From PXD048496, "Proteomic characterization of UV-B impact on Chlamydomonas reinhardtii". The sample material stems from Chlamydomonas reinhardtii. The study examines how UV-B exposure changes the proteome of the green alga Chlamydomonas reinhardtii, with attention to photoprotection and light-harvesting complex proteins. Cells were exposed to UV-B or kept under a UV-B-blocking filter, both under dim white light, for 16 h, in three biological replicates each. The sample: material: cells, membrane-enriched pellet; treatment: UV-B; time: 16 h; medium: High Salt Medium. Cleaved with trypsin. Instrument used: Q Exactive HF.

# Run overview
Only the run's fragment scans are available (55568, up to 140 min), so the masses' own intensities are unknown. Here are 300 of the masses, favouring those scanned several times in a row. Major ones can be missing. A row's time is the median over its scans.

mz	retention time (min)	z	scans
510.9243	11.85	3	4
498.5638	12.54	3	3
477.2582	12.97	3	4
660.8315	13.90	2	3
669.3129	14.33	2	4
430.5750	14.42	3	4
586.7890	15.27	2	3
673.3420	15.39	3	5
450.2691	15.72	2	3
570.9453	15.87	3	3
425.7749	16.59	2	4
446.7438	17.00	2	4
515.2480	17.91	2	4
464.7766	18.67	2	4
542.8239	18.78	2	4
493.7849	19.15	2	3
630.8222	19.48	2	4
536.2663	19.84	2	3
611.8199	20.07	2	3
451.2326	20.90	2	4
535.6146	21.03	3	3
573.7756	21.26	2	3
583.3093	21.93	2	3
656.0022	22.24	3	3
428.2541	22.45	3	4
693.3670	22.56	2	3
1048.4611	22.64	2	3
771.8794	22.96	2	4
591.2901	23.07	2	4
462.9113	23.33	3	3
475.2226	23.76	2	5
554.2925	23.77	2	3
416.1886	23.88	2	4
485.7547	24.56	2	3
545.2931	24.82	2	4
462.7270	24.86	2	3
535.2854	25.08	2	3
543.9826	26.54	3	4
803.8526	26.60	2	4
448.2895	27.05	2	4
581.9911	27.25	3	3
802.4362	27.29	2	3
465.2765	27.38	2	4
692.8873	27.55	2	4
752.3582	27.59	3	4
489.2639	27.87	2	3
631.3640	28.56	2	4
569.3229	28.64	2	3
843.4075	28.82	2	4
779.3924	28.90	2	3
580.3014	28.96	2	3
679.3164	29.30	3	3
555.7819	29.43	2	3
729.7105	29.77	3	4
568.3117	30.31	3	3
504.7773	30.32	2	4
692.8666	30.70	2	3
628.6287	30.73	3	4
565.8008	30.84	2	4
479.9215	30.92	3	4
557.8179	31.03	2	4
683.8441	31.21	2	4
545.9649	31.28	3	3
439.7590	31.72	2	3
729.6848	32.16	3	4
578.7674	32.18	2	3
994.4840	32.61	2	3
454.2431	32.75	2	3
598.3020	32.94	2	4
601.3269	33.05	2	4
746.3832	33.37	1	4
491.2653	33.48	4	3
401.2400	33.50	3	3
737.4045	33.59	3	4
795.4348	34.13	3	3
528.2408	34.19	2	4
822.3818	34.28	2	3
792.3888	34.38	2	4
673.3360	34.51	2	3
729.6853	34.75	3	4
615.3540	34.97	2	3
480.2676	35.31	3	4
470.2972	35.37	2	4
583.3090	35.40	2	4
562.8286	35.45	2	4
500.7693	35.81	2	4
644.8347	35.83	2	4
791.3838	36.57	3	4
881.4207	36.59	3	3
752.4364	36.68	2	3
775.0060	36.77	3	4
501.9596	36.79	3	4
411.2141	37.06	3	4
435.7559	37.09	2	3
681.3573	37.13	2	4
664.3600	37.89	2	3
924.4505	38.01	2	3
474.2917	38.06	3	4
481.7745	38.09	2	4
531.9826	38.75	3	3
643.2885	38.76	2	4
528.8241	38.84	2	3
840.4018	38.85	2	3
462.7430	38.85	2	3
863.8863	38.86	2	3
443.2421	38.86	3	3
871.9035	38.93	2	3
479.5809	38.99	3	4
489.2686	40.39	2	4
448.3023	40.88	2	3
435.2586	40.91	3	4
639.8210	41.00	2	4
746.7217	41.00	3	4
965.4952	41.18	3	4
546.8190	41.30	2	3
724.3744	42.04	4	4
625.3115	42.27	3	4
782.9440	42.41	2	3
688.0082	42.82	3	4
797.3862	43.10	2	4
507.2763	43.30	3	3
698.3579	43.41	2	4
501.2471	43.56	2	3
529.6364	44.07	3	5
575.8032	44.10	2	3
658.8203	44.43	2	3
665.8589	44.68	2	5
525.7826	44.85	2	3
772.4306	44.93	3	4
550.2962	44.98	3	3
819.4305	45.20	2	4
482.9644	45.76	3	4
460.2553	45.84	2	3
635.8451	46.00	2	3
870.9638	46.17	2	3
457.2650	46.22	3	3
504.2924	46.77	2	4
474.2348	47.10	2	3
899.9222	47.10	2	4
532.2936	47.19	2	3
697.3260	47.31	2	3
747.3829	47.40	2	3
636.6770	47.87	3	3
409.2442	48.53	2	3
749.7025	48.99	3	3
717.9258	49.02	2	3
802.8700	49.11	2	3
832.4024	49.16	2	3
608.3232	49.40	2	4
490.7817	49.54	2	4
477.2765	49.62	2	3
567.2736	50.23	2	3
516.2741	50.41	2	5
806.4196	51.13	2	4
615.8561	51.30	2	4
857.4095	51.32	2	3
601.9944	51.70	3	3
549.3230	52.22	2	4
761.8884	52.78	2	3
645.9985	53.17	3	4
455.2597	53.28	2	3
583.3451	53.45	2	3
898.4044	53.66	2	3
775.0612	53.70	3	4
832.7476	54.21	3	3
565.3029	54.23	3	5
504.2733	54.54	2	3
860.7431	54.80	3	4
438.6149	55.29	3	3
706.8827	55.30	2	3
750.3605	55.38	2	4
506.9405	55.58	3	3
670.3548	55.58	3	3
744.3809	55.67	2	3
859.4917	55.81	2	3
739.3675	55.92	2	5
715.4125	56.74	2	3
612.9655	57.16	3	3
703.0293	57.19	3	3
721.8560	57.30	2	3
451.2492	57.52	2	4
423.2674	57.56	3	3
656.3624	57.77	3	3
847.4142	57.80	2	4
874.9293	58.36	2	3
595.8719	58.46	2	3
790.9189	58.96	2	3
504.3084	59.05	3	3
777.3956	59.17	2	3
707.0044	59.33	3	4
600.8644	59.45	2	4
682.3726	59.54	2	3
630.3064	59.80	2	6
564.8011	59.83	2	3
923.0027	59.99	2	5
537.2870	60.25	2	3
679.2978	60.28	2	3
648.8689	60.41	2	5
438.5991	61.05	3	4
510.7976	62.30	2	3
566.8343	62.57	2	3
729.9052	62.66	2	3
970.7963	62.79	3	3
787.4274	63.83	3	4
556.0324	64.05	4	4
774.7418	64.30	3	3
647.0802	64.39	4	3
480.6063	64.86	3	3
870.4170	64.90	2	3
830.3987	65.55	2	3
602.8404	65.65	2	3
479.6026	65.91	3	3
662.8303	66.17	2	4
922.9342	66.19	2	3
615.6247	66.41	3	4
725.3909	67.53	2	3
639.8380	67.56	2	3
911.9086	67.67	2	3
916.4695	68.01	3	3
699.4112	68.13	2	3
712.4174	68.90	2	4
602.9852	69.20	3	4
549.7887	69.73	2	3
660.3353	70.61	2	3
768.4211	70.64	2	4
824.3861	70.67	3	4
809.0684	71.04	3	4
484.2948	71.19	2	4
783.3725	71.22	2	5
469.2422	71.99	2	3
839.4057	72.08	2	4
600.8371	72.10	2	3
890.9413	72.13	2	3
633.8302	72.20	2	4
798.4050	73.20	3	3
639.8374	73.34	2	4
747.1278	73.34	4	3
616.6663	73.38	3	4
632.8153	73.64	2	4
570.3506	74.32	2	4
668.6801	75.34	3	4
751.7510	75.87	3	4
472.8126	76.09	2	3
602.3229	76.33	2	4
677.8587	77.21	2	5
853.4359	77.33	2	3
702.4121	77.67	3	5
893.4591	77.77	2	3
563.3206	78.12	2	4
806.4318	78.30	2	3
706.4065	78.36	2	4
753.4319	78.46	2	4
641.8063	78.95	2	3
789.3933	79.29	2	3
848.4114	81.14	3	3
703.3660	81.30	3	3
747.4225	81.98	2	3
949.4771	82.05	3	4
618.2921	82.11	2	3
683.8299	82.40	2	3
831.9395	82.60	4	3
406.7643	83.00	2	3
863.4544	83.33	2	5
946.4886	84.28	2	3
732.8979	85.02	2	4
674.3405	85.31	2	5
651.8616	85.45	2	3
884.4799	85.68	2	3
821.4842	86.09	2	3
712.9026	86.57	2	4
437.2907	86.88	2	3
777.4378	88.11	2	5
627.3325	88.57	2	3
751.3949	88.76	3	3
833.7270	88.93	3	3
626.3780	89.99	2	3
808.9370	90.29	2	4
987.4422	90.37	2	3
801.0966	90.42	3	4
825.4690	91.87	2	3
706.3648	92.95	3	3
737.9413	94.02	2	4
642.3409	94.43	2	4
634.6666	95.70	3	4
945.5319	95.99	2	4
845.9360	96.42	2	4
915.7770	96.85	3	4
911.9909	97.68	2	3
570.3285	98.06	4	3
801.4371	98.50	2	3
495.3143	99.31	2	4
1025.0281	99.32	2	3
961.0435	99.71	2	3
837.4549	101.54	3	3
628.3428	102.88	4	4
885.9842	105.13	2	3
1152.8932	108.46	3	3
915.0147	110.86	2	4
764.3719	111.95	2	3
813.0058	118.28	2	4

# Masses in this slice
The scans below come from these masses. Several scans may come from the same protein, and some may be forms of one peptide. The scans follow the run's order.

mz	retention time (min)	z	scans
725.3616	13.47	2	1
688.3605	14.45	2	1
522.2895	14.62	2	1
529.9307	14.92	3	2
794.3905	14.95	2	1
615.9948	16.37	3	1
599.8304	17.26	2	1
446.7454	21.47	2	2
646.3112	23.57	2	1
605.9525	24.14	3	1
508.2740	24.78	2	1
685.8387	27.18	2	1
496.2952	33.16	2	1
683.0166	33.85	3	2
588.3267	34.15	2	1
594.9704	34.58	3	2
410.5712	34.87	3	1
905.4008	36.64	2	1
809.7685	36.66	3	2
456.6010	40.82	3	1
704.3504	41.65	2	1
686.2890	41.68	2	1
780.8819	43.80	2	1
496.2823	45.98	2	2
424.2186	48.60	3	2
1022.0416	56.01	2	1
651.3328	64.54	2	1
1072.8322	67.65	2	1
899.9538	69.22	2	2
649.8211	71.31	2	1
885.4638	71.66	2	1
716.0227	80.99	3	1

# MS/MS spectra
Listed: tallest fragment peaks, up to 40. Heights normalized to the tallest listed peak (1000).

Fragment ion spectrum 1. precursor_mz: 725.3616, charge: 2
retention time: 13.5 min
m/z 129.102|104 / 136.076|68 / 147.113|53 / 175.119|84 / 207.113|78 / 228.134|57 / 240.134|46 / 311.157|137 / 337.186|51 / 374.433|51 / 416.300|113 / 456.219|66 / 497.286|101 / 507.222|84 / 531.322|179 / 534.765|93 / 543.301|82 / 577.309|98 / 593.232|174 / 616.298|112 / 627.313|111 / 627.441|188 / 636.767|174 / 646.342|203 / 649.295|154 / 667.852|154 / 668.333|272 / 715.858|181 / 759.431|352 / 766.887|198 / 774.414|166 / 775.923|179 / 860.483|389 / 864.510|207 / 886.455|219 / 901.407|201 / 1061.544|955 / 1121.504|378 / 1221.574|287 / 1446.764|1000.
Ions assigned: 147.113 -> y1 +K, 416.300 -> y3 +RL, 531.322 -> y4 +D, 646.342 -> y5 +D, 759.431 -> y6 +L, 860.483 -> y7 +T, 1061.544 -> y9 +SN, 1221.574 -> y10 +C[+57.0215], 668.333 -> y11^2 +N, 228.134 -> b2 +IN, 129.102 -> y1-18, 715.858 -> p-18^2
Peptide: INC[+57.0215]SNTLDDRLK at M+1 (0.99)
From: Uncharacterized protein (CHLRE_17g734500v5, A8IW47)

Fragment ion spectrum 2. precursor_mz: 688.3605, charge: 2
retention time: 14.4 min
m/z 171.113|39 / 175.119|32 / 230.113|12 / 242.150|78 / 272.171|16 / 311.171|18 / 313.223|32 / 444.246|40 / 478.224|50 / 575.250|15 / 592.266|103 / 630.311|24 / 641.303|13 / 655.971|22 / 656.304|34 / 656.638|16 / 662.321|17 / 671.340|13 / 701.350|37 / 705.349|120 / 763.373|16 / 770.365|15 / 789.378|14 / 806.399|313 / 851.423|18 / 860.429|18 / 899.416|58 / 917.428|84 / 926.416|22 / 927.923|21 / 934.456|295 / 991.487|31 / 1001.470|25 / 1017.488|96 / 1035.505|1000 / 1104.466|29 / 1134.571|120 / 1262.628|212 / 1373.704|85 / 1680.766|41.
Ions assigned: 175.119 -> y1 +R, 478.224 -> y4 +STD, 592.266 -> y5 +N, 705.349 -> y6 +I, 806.399 -> y7 +T, 934.456 -> y8 +Q, 1035.505 -> y9 +T, 1134.571 -> y10 +V, 1262.628 -> y12 +GA, 171.113 -> b2 +IG, 242.150 -> b3 +A, 789.378 -> y7-17, 917.428 -> y8-17, 1017.488 -> y9-18, 230.113 -> int. TQ, 444.246 -> int. TQTI
Peptide: IGAVTQTINSTDR (0.99)
From: Plastid lipid-associated protein/fibrillin conserved domain-containing protein (CHLRE_03g189300v5, A8IRT4)

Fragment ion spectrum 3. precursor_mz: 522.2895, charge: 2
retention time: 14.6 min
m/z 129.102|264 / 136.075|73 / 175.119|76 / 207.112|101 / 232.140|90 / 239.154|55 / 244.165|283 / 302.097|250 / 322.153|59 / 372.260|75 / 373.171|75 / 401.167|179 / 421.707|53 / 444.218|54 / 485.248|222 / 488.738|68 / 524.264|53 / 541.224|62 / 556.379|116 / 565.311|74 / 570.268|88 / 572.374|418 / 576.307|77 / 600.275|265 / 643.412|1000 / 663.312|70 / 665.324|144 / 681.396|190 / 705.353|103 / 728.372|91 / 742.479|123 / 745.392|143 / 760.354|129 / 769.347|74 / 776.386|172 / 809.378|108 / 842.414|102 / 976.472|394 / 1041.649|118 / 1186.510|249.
Ions assigned: 244.165 -> y2 +PK, 372.260 -> y3 +K, 572.374 -> y5 +SL, 643.412 -> y6 +A, 742.479 -> y7 +V, 302.097 -> b3 +[+27.9949]-TGD, 401.167 -> b4 +V, 129.102 -> y1-18, 541.224 -> b6-18, 373.171 -> a4
Peptide: [+27.9949]-TGDVASLKPK (0.85)
From: Pherophorin domain-containing protein (CHLRE_05g238650v5, A0A2K3DT03)

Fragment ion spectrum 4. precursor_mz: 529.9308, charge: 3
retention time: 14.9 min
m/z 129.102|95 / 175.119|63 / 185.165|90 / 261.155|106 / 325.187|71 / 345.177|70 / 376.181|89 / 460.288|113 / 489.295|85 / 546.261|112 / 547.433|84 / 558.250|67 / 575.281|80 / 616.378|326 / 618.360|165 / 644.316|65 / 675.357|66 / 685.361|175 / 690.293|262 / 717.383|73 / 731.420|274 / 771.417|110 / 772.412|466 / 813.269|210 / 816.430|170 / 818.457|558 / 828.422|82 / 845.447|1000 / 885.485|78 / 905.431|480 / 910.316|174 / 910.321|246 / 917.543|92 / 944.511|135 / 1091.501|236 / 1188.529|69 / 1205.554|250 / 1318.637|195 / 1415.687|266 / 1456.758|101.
Ions assigned: 261.155 -> y3 +GGK, 376.181 -> y4 +N[+0.9840], 575.281 -> y6 +QA, 905.431 -> y9 +SKD, 1091.501 -> y10 +W, 546.261 -> y10^2, 1205.554 -> y11 +N, 1318.637 -> y12 +L, 1415.687 -> y13 +P, 129.102 -> y1-18, 558.250 -> y6-17, 1188.529 -> y11-17, 325.187 -> int. PLN
Peptide: ATPLNWSKDQAN[+0.9840]GGK (0.99)
From: Pherophorin-C2 protein (Q3HTK5)

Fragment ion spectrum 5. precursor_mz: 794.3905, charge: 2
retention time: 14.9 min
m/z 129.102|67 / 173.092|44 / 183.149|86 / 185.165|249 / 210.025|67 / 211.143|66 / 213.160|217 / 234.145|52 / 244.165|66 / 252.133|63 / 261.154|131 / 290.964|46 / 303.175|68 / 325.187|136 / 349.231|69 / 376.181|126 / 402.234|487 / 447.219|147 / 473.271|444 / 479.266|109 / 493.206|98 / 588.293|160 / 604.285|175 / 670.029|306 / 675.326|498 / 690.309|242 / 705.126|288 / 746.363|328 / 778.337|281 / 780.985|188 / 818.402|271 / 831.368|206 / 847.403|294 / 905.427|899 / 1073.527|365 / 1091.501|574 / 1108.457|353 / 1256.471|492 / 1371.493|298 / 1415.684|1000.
The same neutral mass as scan 4, at another charge and at about the same time. Shared peaks include scan 4's y3, y4, y9, y10 and y13.
Ions assigned: 261.154 -> y3 +GGK, 376.181 -> y4 +N[+0.9840], 447.219 -> y5 +A, 690.309 -> y7 +DQ, 818.402 -> y8 +K, 905.427 -> y9 +S, 1091.501 -> y10 +W, 1415.684 -> y13 +PLN, 173.092 -> b2 +AT, 129.102 -> y1-18, 252.133 -> b3-18, 325.187 -> int. PLN
Peptide: ATPLNWSKDQAN[+0.9840]GGK (0.99)
From: Pherophorin-C2 protein (Q3HTK5)

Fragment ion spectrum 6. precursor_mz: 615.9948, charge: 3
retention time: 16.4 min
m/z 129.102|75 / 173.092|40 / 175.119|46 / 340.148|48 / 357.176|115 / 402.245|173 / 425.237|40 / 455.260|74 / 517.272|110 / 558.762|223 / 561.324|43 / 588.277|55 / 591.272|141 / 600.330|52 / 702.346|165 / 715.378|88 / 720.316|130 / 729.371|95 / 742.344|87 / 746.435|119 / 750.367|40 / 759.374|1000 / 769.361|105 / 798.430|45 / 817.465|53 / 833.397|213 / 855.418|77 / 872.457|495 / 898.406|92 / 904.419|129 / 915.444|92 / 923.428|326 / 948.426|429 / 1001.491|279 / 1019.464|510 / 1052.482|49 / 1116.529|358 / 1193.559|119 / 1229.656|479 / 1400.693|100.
Ions assigned: 561.324 -> y5, 746.435 -> y7 +GK, 817.465 -> y8 +A, 600.330 -> b6, 729.371 -> b7 +E, 915.444 -> b8 +W, 1400.693 -> b13, 750.367 -> b14^2 +V, 129.102 -> y1-18, 898.406 -> b8-17, 173.092 -> a2
Peptide: AEGTKIEWNAGKDVTVK (0.90)
From: Uncharacterized protein (CHLRE_09g416350v5, A8J513)

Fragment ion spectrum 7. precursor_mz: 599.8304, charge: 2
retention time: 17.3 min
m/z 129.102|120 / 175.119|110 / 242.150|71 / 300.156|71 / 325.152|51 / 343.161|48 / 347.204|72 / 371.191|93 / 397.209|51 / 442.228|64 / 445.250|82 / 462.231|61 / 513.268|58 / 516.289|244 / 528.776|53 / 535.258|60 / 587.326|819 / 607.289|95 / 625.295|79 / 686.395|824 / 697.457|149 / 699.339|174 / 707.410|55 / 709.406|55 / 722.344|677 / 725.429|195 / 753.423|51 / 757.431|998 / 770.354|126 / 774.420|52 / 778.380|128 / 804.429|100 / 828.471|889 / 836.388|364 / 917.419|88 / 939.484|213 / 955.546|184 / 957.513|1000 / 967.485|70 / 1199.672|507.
Ions assigned: 175.119 -> y1 +R, 445.250 -> y4 +AQA, 516.289 -> y5 +A, 587.326 -> y6 +A, 686.395 -> y7 +V, 757.431 -> y8 +A, 828.471 -> y9 +A, 957.513 -> y10 +E, 242.150 -> b3 +AAV, 371.191 -> b4 +E, 442.228 -> b5 +A, 513.268 -> b6 +A, 300.156 -> int. AVE
Peptide: AAVEAAVAAAQAR (0.99)
From: Uncharacterized protein (CHLRE_01g049900v5, A0A2K3E7Y7)

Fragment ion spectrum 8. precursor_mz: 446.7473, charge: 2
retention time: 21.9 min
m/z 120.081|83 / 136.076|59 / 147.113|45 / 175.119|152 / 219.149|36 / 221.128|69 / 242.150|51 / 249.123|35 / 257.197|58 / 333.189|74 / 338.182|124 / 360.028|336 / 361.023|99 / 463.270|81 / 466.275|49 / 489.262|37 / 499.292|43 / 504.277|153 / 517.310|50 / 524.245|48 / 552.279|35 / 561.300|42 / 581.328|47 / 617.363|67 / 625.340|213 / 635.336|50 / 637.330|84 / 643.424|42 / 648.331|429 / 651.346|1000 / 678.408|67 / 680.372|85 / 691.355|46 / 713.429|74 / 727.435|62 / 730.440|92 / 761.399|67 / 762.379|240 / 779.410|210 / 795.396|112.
Ions assigned: 175.119 -> y1 +R, 504.277 -> y4 +TVE, 651.346 -> y5 +F, 779.410 -> y6 +Q, 242.150 -> b2 +LQ, 761.399 -> y6-18, 762.379 -> y6-17, 221.128 -> int. FT-28, 249.123 -> int. FT, 120.081 -> F immonium
Peptide: LQFTVER (0.95)
From: Plastid lipid-associated protein/fibrillin conserved domain-containing protein (CHLRE_03g189300v5, A8IRT4)

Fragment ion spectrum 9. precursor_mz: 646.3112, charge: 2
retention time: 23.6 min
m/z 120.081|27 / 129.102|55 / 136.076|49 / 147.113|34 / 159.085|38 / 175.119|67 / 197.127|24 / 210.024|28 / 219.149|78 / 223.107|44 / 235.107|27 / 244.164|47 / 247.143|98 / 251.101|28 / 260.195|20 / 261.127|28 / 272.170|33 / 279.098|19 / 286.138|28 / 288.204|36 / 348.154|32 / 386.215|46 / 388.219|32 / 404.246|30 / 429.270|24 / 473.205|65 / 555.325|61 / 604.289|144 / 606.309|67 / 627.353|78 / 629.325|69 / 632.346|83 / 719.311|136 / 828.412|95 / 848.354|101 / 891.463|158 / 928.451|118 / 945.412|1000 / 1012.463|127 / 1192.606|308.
Ions assigned: 175.119 -> y1 +R, 272.170 -> y2 +P, 604.289 -> y6, 719.311 -> y7 +D, 848.354 -> y8 +E, 945.412 -> y9 +P, 473.205 -> y9^2, 247.143 -> b2 +VF, 219.149 -> a2, 197.127 -> int. VP, 120.081 -> F immonium
Peptide: VFVPEDGSGMPR at M+1 (0.99)
From: ARMET C-terminal domain-containing protein (CHLRE_13g570400v5, A0A2K3CZL8)

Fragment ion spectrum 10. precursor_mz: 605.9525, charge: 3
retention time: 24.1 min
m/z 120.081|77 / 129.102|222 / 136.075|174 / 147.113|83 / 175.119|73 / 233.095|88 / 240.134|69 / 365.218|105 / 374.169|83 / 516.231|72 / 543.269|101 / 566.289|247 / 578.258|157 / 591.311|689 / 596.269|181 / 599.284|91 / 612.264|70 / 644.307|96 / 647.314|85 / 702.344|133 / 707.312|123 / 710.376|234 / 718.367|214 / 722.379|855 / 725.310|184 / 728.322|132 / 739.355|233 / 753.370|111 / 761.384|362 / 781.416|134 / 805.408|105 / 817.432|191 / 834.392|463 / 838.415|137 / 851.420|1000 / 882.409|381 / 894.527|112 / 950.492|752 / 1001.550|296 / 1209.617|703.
Ions assigned: 147.113 -> y1 +K, 365.218 -> y3 +FA, 591.311 -> y5 +PE, 834.392 -> y7 +NE, 739.355 -> y12^2, 596.269 -> b4, 725.310 -> b5 +E, 129.102 -> y1-18, 702.344 -> y6-18, 578.258 -> b4-18, 707.312 -> b5-18, 374.169 -> int. PEF, 516.231 -> int. KEEE, 120.081 -> F immonium, 136.075 -> Y immonium
Peptide: [+27.9949]-FYKEEEKNEPEFAK (0.90)
From: Phosphoglycerate kinase, chloroplastic (P41758)

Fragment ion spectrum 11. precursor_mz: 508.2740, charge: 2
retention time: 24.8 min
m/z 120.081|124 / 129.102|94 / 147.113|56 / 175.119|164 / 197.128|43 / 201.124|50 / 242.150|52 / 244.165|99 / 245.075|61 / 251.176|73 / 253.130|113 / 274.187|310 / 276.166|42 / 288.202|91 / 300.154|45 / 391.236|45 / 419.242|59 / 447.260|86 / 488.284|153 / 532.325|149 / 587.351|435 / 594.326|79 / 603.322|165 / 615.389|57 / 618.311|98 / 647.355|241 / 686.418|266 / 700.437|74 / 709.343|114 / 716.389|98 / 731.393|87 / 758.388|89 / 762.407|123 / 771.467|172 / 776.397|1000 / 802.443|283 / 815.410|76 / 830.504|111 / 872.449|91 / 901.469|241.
Ions assigned: 175.119 -> y1 +R, 274.187 -> y2 +V, 488.284 -> y4 +VD, 587.351 -> y5 +V, 700.437 -> y6 +L, 771.467 -> y7 +A, 245.075 -> b2 +ED, 300.154 -> int. DAL
Peptide: EDALVVDVR (0.99)
From: Rhodanese domain-containing protein (CHLRE_05g247450v5, A0A2K3DS48)

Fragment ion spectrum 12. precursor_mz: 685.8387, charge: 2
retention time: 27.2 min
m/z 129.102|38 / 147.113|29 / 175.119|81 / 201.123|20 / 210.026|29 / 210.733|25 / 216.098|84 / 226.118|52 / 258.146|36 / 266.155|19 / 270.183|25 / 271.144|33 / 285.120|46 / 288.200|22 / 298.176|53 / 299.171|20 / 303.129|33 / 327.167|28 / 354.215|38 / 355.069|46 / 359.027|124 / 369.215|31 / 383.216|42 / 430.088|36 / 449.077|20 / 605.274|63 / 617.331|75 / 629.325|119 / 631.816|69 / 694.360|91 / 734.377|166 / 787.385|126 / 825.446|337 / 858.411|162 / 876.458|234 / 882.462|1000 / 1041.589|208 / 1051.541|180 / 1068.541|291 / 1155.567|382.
Ions assigned: 147.113 -> y1 +K, 629.325 -> y6, 825.446 -> y8 +PV, 882.462 -> y9 +G, 1068.541 -> y10 +W, 1155.567 -> y11 +S, 216.098 -> b2 +SQ, 303.129 -> b3 +S, 129.102 -> y1-18, 285.120 -> b3-18
Peptide: SQSWGPVGD[-18.0106]NTLK (0.70); or SQSWGPVGDNT[-18.0106]LK (0.15)
From: Pherophorin domain-containing protein (CHLRE_05g238650v5, A0A2K3DT03)

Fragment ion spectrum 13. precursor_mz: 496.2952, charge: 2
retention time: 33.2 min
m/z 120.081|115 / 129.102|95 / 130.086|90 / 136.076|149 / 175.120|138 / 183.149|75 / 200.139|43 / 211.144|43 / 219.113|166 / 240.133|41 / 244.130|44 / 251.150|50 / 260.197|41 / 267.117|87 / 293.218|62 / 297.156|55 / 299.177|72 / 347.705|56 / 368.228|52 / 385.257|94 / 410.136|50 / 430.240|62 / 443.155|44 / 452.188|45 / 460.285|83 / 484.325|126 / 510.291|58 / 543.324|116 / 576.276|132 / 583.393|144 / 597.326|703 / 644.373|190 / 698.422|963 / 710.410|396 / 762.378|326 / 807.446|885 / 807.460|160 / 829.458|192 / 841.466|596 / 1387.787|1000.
Ions assigned: 260.197 -> y2 +LK, 510.291 -> y4 +YS, 597.326 -> y5 +S, 710.410 -> y6 +L, 807.460 -> y7 +P, 129.102 -> y1-18, 130.086 -> y1-17, 136.076 -> Y immonium
Peptide: LAPLSYSLK (0.99)
From: ARMET C-terminal domain-containing protein (CHLRE_13g570400v5, A0A2K3CZL8)

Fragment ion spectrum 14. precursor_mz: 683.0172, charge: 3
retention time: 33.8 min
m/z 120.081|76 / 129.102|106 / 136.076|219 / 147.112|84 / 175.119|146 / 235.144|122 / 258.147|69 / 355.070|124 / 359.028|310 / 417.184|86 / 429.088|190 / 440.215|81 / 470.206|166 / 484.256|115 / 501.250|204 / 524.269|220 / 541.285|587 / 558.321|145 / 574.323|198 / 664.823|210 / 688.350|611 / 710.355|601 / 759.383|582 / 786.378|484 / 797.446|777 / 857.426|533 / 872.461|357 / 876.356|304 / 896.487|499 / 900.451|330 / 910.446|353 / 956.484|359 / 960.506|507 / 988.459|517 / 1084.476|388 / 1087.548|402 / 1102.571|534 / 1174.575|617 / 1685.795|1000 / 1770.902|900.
Ions assigned: 175.119 -> y1 +R, 484.256 -> y4 +TAH, 541.285 -> y5 +G, 688.350 -> y6 +F, 759.383 -> y7 +A, 988.459 -> y9 +ND, 1087.548 -> y10 +V, 797.446 -> b8, 960.506 -> b9 +Y, 120.081 -> F immonium, 136.076 -> Y immonium
Peptide: KLAANADLYVNDAFGTAHR (0.90)
From: Phosphoglycerate kinase, chloroplastic (P41758)

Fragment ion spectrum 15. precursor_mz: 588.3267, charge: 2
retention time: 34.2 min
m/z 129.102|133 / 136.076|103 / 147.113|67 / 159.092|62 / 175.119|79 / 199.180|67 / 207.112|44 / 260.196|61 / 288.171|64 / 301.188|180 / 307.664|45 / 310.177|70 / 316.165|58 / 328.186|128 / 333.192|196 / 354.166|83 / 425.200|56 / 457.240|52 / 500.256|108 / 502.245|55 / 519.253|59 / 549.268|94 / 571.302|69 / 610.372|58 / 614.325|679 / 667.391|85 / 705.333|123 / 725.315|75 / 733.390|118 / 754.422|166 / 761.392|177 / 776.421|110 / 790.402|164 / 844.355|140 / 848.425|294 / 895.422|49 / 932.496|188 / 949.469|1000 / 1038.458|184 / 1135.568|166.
Ions assigned: 175.119 -> y1 +R, 614.325 -> y5, 307.664 -> y5^2, 761.392 -> y6 +F, 848.425 -> y7 +S, 949.469 -> y8 +T, 199.180 -> a2
Peptide: LLTSFPVENR (0.99)
From: Ammonium transporter (CHLRE_06g293051v5, A0A2K3DQF8)

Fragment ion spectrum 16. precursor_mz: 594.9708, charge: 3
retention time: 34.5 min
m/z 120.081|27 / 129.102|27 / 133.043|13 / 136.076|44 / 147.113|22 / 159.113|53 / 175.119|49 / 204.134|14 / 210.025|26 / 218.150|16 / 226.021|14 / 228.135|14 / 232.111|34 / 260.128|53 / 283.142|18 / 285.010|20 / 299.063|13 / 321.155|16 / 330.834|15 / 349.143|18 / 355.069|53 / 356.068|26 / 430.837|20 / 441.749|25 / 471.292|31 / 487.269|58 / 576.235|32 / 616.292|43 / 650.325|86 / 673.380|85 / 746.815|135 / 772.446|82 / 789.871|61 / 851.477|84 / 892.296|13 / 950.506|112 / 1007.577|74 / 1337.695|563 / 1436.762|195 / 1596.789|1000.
Ions assigned: 175.119 -> y1 +R, 851.477 -> y7, 1007.577 -> y8 +R, 1337.695 -> y11 +SQD, 1436.762 -> y12 +V, 1596.789 -> y13 +C[+57.0215], 321.155 -> y2-17, 159.113 -> a2, 120.081 -> F immonium, 133.043 -> C(cam) immonium, 136.076 -> Y immonium
Peptide: SVC[+57.0215]VSQDRPGFLVYR (0.90)
From: 3-hydroxybutyryl-CoA dehydrogenase (CHLRE_12g534350v5, A0A2K3D509)

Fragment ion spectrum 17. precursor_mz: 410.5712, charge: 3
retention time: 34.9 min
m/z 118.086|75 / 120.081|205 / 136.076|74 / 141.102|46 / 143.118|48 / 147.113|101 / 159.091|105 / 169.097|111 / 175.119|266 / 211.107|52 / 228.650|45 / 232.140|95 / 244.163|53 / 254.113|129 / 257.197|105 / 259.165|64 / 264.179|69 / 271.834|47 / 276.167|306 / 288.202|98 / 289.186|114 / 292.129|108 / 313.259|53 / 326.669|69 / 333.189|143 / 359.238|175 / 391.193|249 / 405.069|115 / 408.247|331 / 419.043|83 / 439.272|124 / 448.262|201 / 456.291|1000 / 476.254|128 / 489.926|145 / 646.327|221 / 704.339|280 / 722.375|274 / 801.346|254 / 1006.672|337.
Ions assigned: 175.119 -> y1 +R, 288.202 -> y2 +I, 359.238 -> y3 +A, 456.291 -> y4 +P, 228.650 -> y4^2, 476.254 -> b4, 136.076 -> Y immonium
Peptide: IAYQANLPAIR (0.99)
From: Uncharacterized protein (CHLRE_17g734500v5, A8IW47)

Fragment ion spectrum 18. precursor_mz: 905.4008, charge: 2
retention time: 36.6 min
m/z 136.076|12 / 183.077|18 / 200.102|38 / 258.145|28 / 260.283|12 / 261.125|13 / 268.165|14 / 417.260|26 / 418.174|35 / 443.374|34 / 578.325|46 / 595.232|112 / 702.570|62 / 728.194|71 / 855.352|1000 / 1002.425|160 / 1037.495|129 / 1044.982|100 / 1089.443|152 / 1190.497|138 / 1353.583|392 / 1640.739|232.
Ions assigned: 595.232 -> y4, 855.352 -> y6 +PY, 1002.425 -> y7 +F, 1089.443 -> y8 +S, 1190.497 -> y9 +T, 1353.583 -> y10 +Y, 200.102 -> b2 +AQ, 418.174 -> y3-17, 183.077 -> b2-17, 258.145 -> int. SGL, 261.125 -> int. PY, 136.076 -> Y immonium
Peptide: AQSGLYTSFPYC[+57.0215]QC[+57.0215]K (0.99)
From: Pherophorin-C2 protein (Q3HTK5)

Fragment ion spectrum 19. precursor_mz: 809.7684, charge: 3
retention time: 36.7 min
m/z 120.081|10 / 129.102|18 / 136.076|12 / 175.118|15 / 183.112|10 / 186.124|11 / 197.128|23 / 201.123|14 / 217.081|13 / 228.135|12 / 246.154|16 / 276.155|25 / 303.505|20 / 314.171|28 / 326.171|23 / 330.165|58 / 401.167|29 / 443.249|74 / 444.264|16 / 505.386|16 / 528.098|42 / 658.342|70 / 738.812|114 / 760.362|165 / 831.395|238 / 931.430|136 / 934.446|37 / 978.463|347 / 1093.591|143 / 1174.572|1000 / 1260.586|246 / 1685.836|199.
Ions assigned: 276.155 -> y2 +EK, 658.342 -> y6, 1260.586 -> y11, 1685.836 -> y15, 201.123 -> b2 +LS, 330.165 -> b3 +E, 443.249 -> b4 +L, 129.102 -> y1-18, 183.112 -> b2-18, 326.171 -> int. PEV
Peptide: LSELLGKPVTKVDDC[+57.0215]IGPEVEK at M+1 (0.90)
From: Phosphoglycerate kinase, chloroplastic (P41758)

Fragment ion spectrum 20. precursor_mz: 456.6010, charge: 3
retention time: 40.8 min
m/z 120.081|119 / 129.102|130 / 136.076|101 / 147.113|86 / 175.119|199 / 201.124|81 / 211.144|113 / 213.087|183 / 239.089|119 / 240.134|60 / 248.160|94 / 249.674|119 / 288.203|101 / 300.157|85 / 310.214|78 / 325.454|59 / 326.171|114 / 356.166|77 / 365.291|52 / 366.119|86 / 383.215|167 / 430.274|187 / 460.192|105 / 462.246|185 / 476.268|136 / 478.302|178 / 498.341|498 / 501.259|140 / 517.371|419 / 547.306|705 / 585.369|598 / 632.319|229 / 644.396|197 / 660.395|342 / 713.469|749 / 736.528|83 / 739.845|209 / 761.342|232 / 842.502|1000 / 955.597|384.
Ions assigned: 175.119 -> y1 +R, 288.203 -> y2 +L, 498.341 -> y4 +PL, 249.674 -> y4^2, 585.369 -> y5 +S, 713.469 -> y6 +K, 842.502 -> y7 +E, 955.597 -> y8 +L, 478.302 -> y8^2, 201.124 -> b2 +SI, 383.215 -> b7-18^2, 211.144 -> int. IP, 213.087 -> int. PD, 326.171 -> int. IPD
Peptide: SIPDLEKSPLLR (0.99)
From: Sugar phosphate transporter domain-containing protein (CHLRE_03g162000v5, A8IFX8)

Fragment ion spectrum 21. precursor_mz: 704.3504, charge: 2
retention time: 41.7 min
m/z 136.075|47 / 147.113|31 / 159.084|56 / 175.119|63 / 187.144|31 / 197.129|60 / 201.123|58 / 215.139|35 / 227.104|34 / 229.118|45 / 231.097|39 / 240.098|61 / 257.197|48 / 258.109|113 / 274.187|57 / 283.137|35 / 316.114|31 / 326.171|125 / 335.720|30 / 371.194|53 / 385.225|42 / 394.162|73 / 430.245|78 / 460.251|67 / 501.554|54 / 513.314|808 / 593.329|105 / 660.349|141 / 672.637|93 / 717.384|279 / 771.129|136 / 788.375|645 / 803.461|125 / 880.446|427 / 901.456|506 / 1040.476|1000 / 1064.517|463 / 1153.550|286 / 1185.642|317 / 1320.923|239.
Ions assigned: 175.119 -> y1 +R, 513.314 -> y4 +PLQ, 788.375 -> y6 +C[+57.0215]D, 901.456 -> y7 +L, 1064.517 -> y8 +Y, 215.139 -> b2 +IT, 197.129 -> b2-18, 326.171 -> b3-18, 187.144 -> a2, 231.097 -> int. TE, 394.162 -> int. TEY, 136.075 -> Y immonium
Peptide: ITEYLC[+57.0215]DPLQR (0.99)
From: Beta-adaptin appendage C-terminal subdomain domain-containing protein (CHLRE_11g478156v5, A0A2K3D8H2)

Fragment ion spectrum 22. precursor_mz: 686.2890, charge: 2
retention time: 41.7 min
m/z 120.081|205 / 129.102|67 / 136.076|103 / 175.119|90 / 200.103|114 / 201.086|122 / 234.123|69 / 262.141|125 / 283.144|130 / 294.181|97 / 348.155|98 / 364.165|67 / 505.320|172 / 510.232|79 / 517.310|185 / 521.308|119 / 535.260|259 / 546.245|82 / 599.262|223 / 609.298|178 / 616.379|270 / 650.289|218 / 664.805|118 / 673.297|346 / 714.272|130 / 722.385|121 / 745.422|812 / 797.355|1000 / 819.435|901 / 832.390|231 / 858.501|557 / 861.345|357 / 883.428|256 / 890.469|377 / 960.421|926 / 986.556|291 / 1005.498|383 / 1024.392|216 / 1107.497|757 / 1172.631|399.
Ions assigned: 175.119 -> y1 +R, 599.262 -> y4 +YNM[+15.9949], 861.345 -> y6 +FD, 201.086 -> b2 +AE, 348.155 -> b3 +F, 535.260 -> y4-64, 650.289 -> y5-64, 797.355 -> y6-64, 960.421 -> y7-64, 1107.497 -> y8-64, 120.081 -> F immonium, 136.076 -> Y immonium
Peptide: AEFYFDYNM[+15.9949]R (0.90)
From: Pherophorin domain-containing protein (CHLRE_05g238650v5, A0A2K3DT03)
Likely also present: ISGEQLEVAIASR (2+, m/z 686.87): 517.310 -> y5, 616.379 -> y6, 745.422 -> y7, 858.501 -> y8, 1172.631 -> y11

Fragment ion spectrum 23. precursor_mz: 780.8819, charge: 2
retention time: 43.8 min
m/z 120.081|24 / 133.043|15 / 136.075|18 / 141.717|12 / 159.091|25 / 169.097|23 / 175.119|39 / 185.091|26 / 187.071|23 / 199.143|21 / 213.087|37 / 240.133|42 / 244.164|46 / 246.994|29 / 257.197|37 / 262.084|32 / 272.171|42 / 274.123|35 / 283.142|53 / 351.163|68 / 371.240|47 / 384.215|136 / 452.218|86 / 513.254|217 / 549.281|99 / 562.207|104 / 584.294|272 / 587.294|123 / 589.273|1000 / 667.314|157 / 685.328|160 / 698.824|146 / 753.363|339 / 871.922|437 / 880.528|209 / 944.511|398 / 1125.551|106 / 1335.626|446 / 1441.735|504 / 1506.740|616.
Ions assigned: 589.273 -> y5, 384.215 -> b3 +[+27.9949]-IEL, 513.254 -> b4 +E, 584.294 -> b5 +A, 685.328 -> b6 +T, 283.142 -> int. PGQ, 133.043 -> C(cam) immonium
Peptide: [+27.9949]-IELEATSTVPGQC[+57.0215]K (0.25)
From: Pherophorin-C3 protein (CHLRE_06g278162v5, Q3HTK4), if the peptide is right

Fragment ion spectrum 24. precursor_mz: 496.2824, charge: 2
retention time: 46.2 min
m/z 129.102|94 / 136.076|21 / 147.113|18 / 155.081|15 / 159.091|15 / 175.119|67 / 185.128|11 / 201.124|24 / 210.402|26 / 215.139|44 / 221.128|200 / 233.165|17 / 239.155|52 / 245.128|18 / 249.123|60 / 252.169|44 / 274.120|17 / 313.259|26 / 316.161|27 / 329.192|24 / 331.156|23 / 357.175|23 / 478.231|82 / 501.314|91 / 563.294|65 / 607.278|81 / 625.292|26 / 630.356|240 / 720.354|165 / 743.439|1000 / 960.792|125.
Ions assigned: 175.119 -> y1 +R, 501.314 -> y4 +NVI, 630.356 -> y5 +E, 743.439 -> y6 +L, 249.123 -> b2 +TF, 221.128 -> a2, 357.175 -> int. LEN
Peptide: TFLENVIR (0.99)
From: Histone H4 (H4-I, P50566)

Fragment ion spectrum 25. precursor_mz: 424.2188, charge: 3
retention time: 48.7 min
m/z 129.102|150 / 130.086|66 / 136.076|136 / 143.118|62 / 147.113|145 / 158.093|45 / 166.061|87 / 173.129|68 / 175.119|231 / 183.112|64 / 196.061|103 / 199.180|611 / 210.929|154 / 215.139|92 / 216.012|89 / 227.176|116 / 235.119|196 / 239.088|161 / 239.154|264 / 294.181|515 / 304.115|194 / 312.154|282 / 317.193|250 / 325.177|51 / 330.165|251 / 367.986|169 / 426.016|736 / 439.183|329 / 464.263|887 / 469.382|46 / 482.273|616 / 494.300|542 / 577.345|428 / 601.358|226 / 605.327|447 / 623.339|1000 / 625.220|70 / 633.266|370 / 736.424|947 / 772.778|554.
Ions assigned: 175.119 -> y1 +R, 317.193 -> y3 +AA, 464.263 -> y4 +F, 577.345 -> y5 +L, 304.115 -> b3 +TSD, 158.093 -> y1-17, 136.076 -> Y immonium
Peptide: TSDYVQLFAAR (0.99)
From: Uncharacterized protein (CHLRE_08g360900v5, A8J493)

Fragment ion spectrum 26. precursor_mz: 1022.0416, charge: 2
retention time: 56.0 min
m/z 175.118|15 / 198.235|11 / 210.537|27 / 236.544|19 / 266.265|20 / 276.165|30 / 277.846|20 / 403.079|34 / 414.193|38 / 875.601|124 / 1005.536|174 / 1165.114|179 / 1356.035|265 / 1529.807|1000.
Ions assigned: 175.118 -> y1 +R, 276.165 -> y2 +T, 1529.807 -> y14, 414.193 -> b4
Peptide: ADLNVPLDKATLAITDDTR at M+1 (0.90)
From: Phosphoglycerate kinase, chloroplastic (P41758)

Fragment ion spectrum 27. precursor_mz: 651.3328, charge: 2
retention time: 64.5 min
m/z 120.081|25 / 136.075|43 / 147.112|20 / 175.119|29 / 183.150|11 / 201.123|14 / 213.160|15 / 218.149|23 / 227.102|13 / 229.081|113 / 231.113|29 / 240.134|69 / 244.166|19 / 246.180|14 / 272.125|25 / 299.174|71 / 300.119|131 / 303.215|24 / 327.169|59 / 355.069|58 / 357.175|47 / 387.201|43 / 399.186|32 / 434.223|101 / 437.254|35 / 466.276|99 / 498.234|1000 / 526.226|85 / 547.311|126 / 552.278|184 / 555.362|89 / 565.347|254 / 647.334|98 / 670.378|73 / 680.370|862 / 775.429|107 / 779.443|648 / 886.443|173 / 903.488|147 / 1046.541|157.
Ions assigned: 147.112 -> y1 +K, 218.149 -> y2 +A, 434.223 -> y4 +TD, 547.311 -> y5 +I, 775.429 -> y7 +DI, 903.488 -> y8 +Q, 229.081 -> b2 +[+27.9949]-EA, 300.119 -> b3 +A, 399.186 -> b4 +V, 201.123 -> y2-17, 886.443 -> y8-17, 272.125 -> a3
Peptide: [+27.9949]-EAAVQDIITDAK (0.90)
From: Uncharacterized protein (CHLRE_17g734500v5, A8IW47)

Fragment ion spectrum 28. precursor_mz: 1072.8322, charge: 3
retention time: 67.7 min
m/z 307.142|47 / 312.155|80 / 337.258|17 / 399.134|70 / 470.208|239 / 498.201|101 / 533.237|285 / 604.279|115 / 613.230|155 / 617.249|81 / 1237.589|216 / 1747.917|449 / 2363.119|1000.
Ions assigned: 307.142 -> y2 +C[+57.0215]K, 533.237 -> y4 +PE, 604.279 -> y5 +A, 2363.119 -> y20, 399.134 -> b4, 498.201 -> b5 +V, 613.230 -> b6 +D, 1237.589 -> y21-17^2, 470.208 -> a5, 312.155 -> int. PVD
Peptide: C[+39.9949]TGPVDLQPAC[+57.0215]C[+57.0215]KPNLSKLEFDVAPEC[+57.0215]K (0.35)
From: Pherophorin-C3 protein (CHLRE_06g278162v5, Q3HTK4), if the peptide is right

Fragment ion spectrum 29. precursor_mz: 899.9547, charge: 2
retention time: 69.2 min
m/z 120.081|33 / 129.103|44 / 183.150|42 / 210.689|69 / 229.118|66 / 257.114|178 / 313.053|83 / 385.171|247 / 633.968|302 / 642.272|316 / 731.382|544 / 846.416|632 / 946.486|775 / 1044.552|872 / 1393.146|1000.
Ions assigned: 731.382 -> y7, 846.416 -> y8 +D, 1044.552 -> y10 +VV, 257.114 -> b2 +[+27.9949]-DI, 385.171 -> b3 +Q, 642.272 -> b6 +AEG, 129.103 -> y1-18, 229.118 -> a2, 120.081 -> F immonium
Peptide: [+27.9949]-DIQAEGLVVDGVSHGFK (0.35)
From: Uncharacterized protein (CHLRE_09g416350v5, A8J513), if the peptide is right

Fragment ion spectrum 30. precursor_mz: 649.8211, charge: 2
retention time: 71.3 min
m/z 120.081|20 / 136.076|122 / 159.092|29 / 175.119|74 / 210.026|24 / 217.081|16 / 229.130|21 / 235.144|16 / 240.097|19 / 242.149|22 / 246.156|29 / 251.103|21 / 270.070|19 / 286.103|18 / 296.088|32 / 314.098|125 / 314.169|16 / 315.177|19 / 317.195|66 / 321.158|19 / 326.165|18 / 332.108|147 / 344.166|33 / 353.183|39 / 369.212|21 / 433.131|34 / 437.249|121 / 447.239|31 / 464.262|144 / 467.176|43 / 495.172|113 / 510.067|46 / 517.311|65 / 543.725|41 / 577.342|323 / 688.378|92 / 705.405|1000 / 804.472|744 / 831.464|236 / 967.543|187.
Compared with scan 25, this peptide measures about 27.99 Da heavier. Shared peaks include that scan's y1, y3, y4 and y5. Moved by the same mass: scan 25's b3 to 332.108.
Ions assigned: 175.119 -> y1 +R, 246.156 -> y2 +A, 317.195 -> y3 +A, 464.262 -> y4 +F, 577.342 -> y5 +L, 705.405 -> y6 +Q, 804.472 -> y7 +V, 967.543 -> y8 +Y, 217.081 -> b2 +[+27.9949]-TS, 332.108 -> b3 +D, 495.172 -> b4 +Y, 229.130 -> y2-17, 447.239 -> y4-17, 688.378 -> y6-17, 314.098 -> b3-18, 467.176 -> a4, 242.149 -> int. QL, 120.081 -> F immonium, 136.076 -> Y immonium
Peptide: [+27.9949]-TSDYVQLFAAR (0.90)
From: Uncharacterized protein (CHLRE_08g360900v5, A8J493)

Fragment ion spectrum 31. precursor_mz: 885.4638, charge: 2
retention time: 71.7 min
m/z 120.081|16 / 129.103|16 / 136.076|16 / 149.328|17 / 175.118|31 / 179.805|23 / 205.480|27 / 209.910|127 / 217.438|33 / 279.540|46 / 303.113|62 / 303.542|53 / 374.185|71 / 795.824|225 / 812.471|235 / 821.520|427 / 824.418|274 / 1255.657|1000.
Ions assigned: 175.118 -> y1 +R, 812.471 -> y7, 1255.657 -> y11, 303.113 -> b3 +GMN
Peptide: GMNVLLNDTNPLALER (0.90)
From: 3-hydroxybutyryl-CoA dehydrogenase (CHLRE_12g534350v5, A0A2K3D509)

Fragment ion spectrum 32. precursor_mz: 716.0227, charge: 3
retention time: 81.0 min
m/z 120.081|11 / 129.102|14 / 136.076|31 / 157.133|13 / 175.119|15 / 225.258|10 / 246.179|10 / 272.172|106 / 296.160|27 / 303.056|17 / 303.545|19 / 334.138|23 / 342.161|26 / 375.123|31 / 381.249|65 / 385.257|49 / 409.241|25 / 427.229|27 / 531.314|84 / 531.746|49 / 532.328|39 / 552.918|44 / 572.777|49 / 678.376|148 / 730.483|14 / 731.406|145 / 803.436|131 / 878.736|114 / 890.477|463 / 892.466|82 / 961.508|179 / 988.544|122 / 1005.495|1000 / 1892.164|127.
Ions assigned: 246.179 -> y2 +VK, 531.314 -> y5 +GEV, 678.376 -> y6 +F, 892.466 -> y8 +DV, 731.406 -> b6, 129.102 -> y1-18, 1005.495 -> b8-18, 334.138 -> int. FGE, 120.081 -> F immonium, 136.076 -> Y immonium
Peptide: KIEFNVYEAC[+57.0215]DVFGEVVK (0.90)
From: Pherophorin-C2 protein (Q3HTK5)

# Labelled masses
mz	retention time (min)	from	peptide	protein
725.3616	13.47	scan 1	INC[+57.0215]SNTLDDRLK at M+1	Uncharacterized protein (A8IW47)
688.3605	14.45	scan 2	IGAVTQTINSTDR	Plastid lipid-associated protein/fibrillin conserved domain-containing protein (A8IRT4)
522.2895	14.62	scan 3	[+27.9949]-TGDVASLKPK	Pherophorin domain-containing protein (A0A2K3DT03)
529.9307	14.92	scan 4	ATPLNWSKDQAN[+0.9840]GGK	Pherophorin-C2 protein (Q3HTK5)
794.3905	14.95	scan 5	ATPLNWSKDQAN[+0.9840]GGK	Pherophorin-C2 protein (Q3HTK5)
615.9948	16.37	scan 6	AEGTKIEWNAGKDVTVK	Uncharacterized protein (A8J513)
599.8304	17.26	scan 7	AAVEAAVAAAQAR	Uncharacterized protein (A0A2K3E7Y7)
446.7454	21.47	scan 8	LQFTVER	Plastid lipid-associated protein/fibrillin conserved domain-containing protein (A8IRT4)
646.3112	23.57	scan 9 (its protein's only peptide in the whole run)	VFVPEDGSGMPR at M+1	ARMET C-terminal domain-containing protein (A0A2K3CZL8) (rests on one peptide)
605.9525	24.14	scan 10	[+27.9949]-FYKEEEKNEPEFAK	Phosphoglycerate kinase, chloroplastic (P41758)
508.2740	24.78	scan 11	EDALVVDVR	Rhodanese domain-containing protein (A0A2K3DS48)
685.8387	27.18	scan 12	SQSWGPVGD[-18.0106]NTLK (site uncertain)	Pherophorin domain-containing protein (A0A2K3DT03)
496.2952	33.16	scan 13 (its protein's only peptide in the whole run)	LAPLSYSLK	ARMET C-terminal domain-containing protein (A0A2K3CZL8) (rests on one peptide)
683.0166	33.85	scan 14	KLAANADLYVNDAFGTAHR	Phosphoglycerate kinase, chloroplastic (P41758)
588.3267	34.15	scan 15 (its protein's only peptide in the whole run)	LLTSFPVENR	Ammonium transporter (A0A2K3DQF8) (rests on one peptide)
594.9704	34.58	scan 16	SVC[+57.0215]VSQDRPGFLVYR	3-hydroxybutyryl-CoA dehydrogenase (A0A2K3D509)
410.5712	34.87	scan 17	IAYQANLPAIR	Uncharacterized protein (A8IW47)
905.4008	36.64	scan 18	AQSGLYTSFPYC[+57.0215]QC[+57.0215]K	Pherophorin-C2 protein (Q3HTK5)
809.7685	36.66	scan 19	LSELLGKPVTKVDDC[+57.0215]IGPEVEK at M+1	Phosphoglycerate kinase, chloroplastic (P41758)
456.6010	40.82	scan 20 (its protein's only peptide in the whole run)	SIPDLEKSPLLR	Sugar phosphate transporter domain-containing protein (A8IFX8) (rests on one peptide)
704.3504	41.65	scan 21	ITEYLC[+57.0215]DPLQR	Beta-adaptin appendage C-terminal subdomain domain-containing protein (A0A2K3D8H2)
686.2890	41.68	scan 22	AEFYFDYNM[+15.9949]R	Pherophorin domain-containing protein (A0A2K3DT03)
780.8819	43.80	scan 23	[+27.9949]-IELEATSTVPGQC[+57.0215]K (only a guess)	Pherophorin-C3 protein (Q3HTK4), if the peptide is right
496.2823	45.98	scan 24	TFLENVIR	H4-I
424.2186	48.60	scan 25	TSDYVQLFAAR	Uncharacterized protein (A8J493)
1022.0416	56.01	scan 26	ADLNVPLDKATLAITDDTR at M+1	Phosphoglycerate kinase, chloroplastic (P41758)
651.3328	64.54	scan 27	[+27.9949]-EAAVQDIITDAK	Uncharacterized protein (A8IW47)
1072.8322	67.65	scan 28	C[+39.9949]TGPVDLQPAC[+57.0215]C[+57.0215]KPNLSKLEFDVAPEC[+57.0215]K (only a guess)	Pherophorin-C3 protein (Q3HTK4), if the peptide is right
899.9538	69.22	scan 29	[+27.9949]-DIQAEGLVVDGVSHGFK (only a guess)	Uncharacterized protein (A8J513), if the peptide is right
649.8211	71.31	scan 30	[+27.9949]-TSDYVQLFAAR	Uncharacterized protein (A8J493)
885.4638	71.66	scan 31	GMNVLLNDTNPLALER	3-hydroxybutyryl-CoA dehydrogenase (A0A2K3D509)
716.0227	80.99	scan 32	KIEFNVYEAC[+57.0215]DVFGEVVK	Pherophorin-C2 protein (Q3HTK5)

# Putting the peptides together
- Scans 1, 17 and 27: 3 peptides of Uncharacterized protein (CHLRE_17g734500v5, A8IW47). These scans cover residues 86-97 and 198-220 of its 232 residues.
- Scans 2 and 8: 2 peptides of Plastid lipid-associated protein/fibrillin conserved domain-containing protein (CHLRE_03g189300v5, A8IRT4). These scans cover residues 160-172 and 203-209 of its 314 residues.
- Scans 3, 12 and 22: 3 peptides of Pherophorin domain-containing protein (CHLRE_05g238650v5, A0A2K3DT03). These scans cover residues 461-470, 489-501 and 509-518 of its 558 residues.
- Scans 4, 5, 18 and 32: 3 peptides of Pherophorin-C2 protein (Q3HTK5). These scans cover residues 21-35, 79-96 and 796-810 of its 853 residues.
- Scans 9 and 13: 2 peptides of ARMET C-terminal domain-containing protein (CHLRE_13g570400v5, A0A2K3CZL8). These scans cover residues 57-68 and 310-318 of its 530 residues.
- Scans 10, 14, 19 and 26: 4 peptides of Phosphoglycerate kinase, chloroplastic (P41758). These scans cover residues 82-100, 144-165 and 183-215 of its 461 residues.
- Scans 16 and 31: 2 peptides of 3-hydroxybutyryl-CoA dehydrogenase (CHLRE_12g534350v5, A0A2K3D509). These scans cover residues 26-41 and 178-192 of its 320 residues.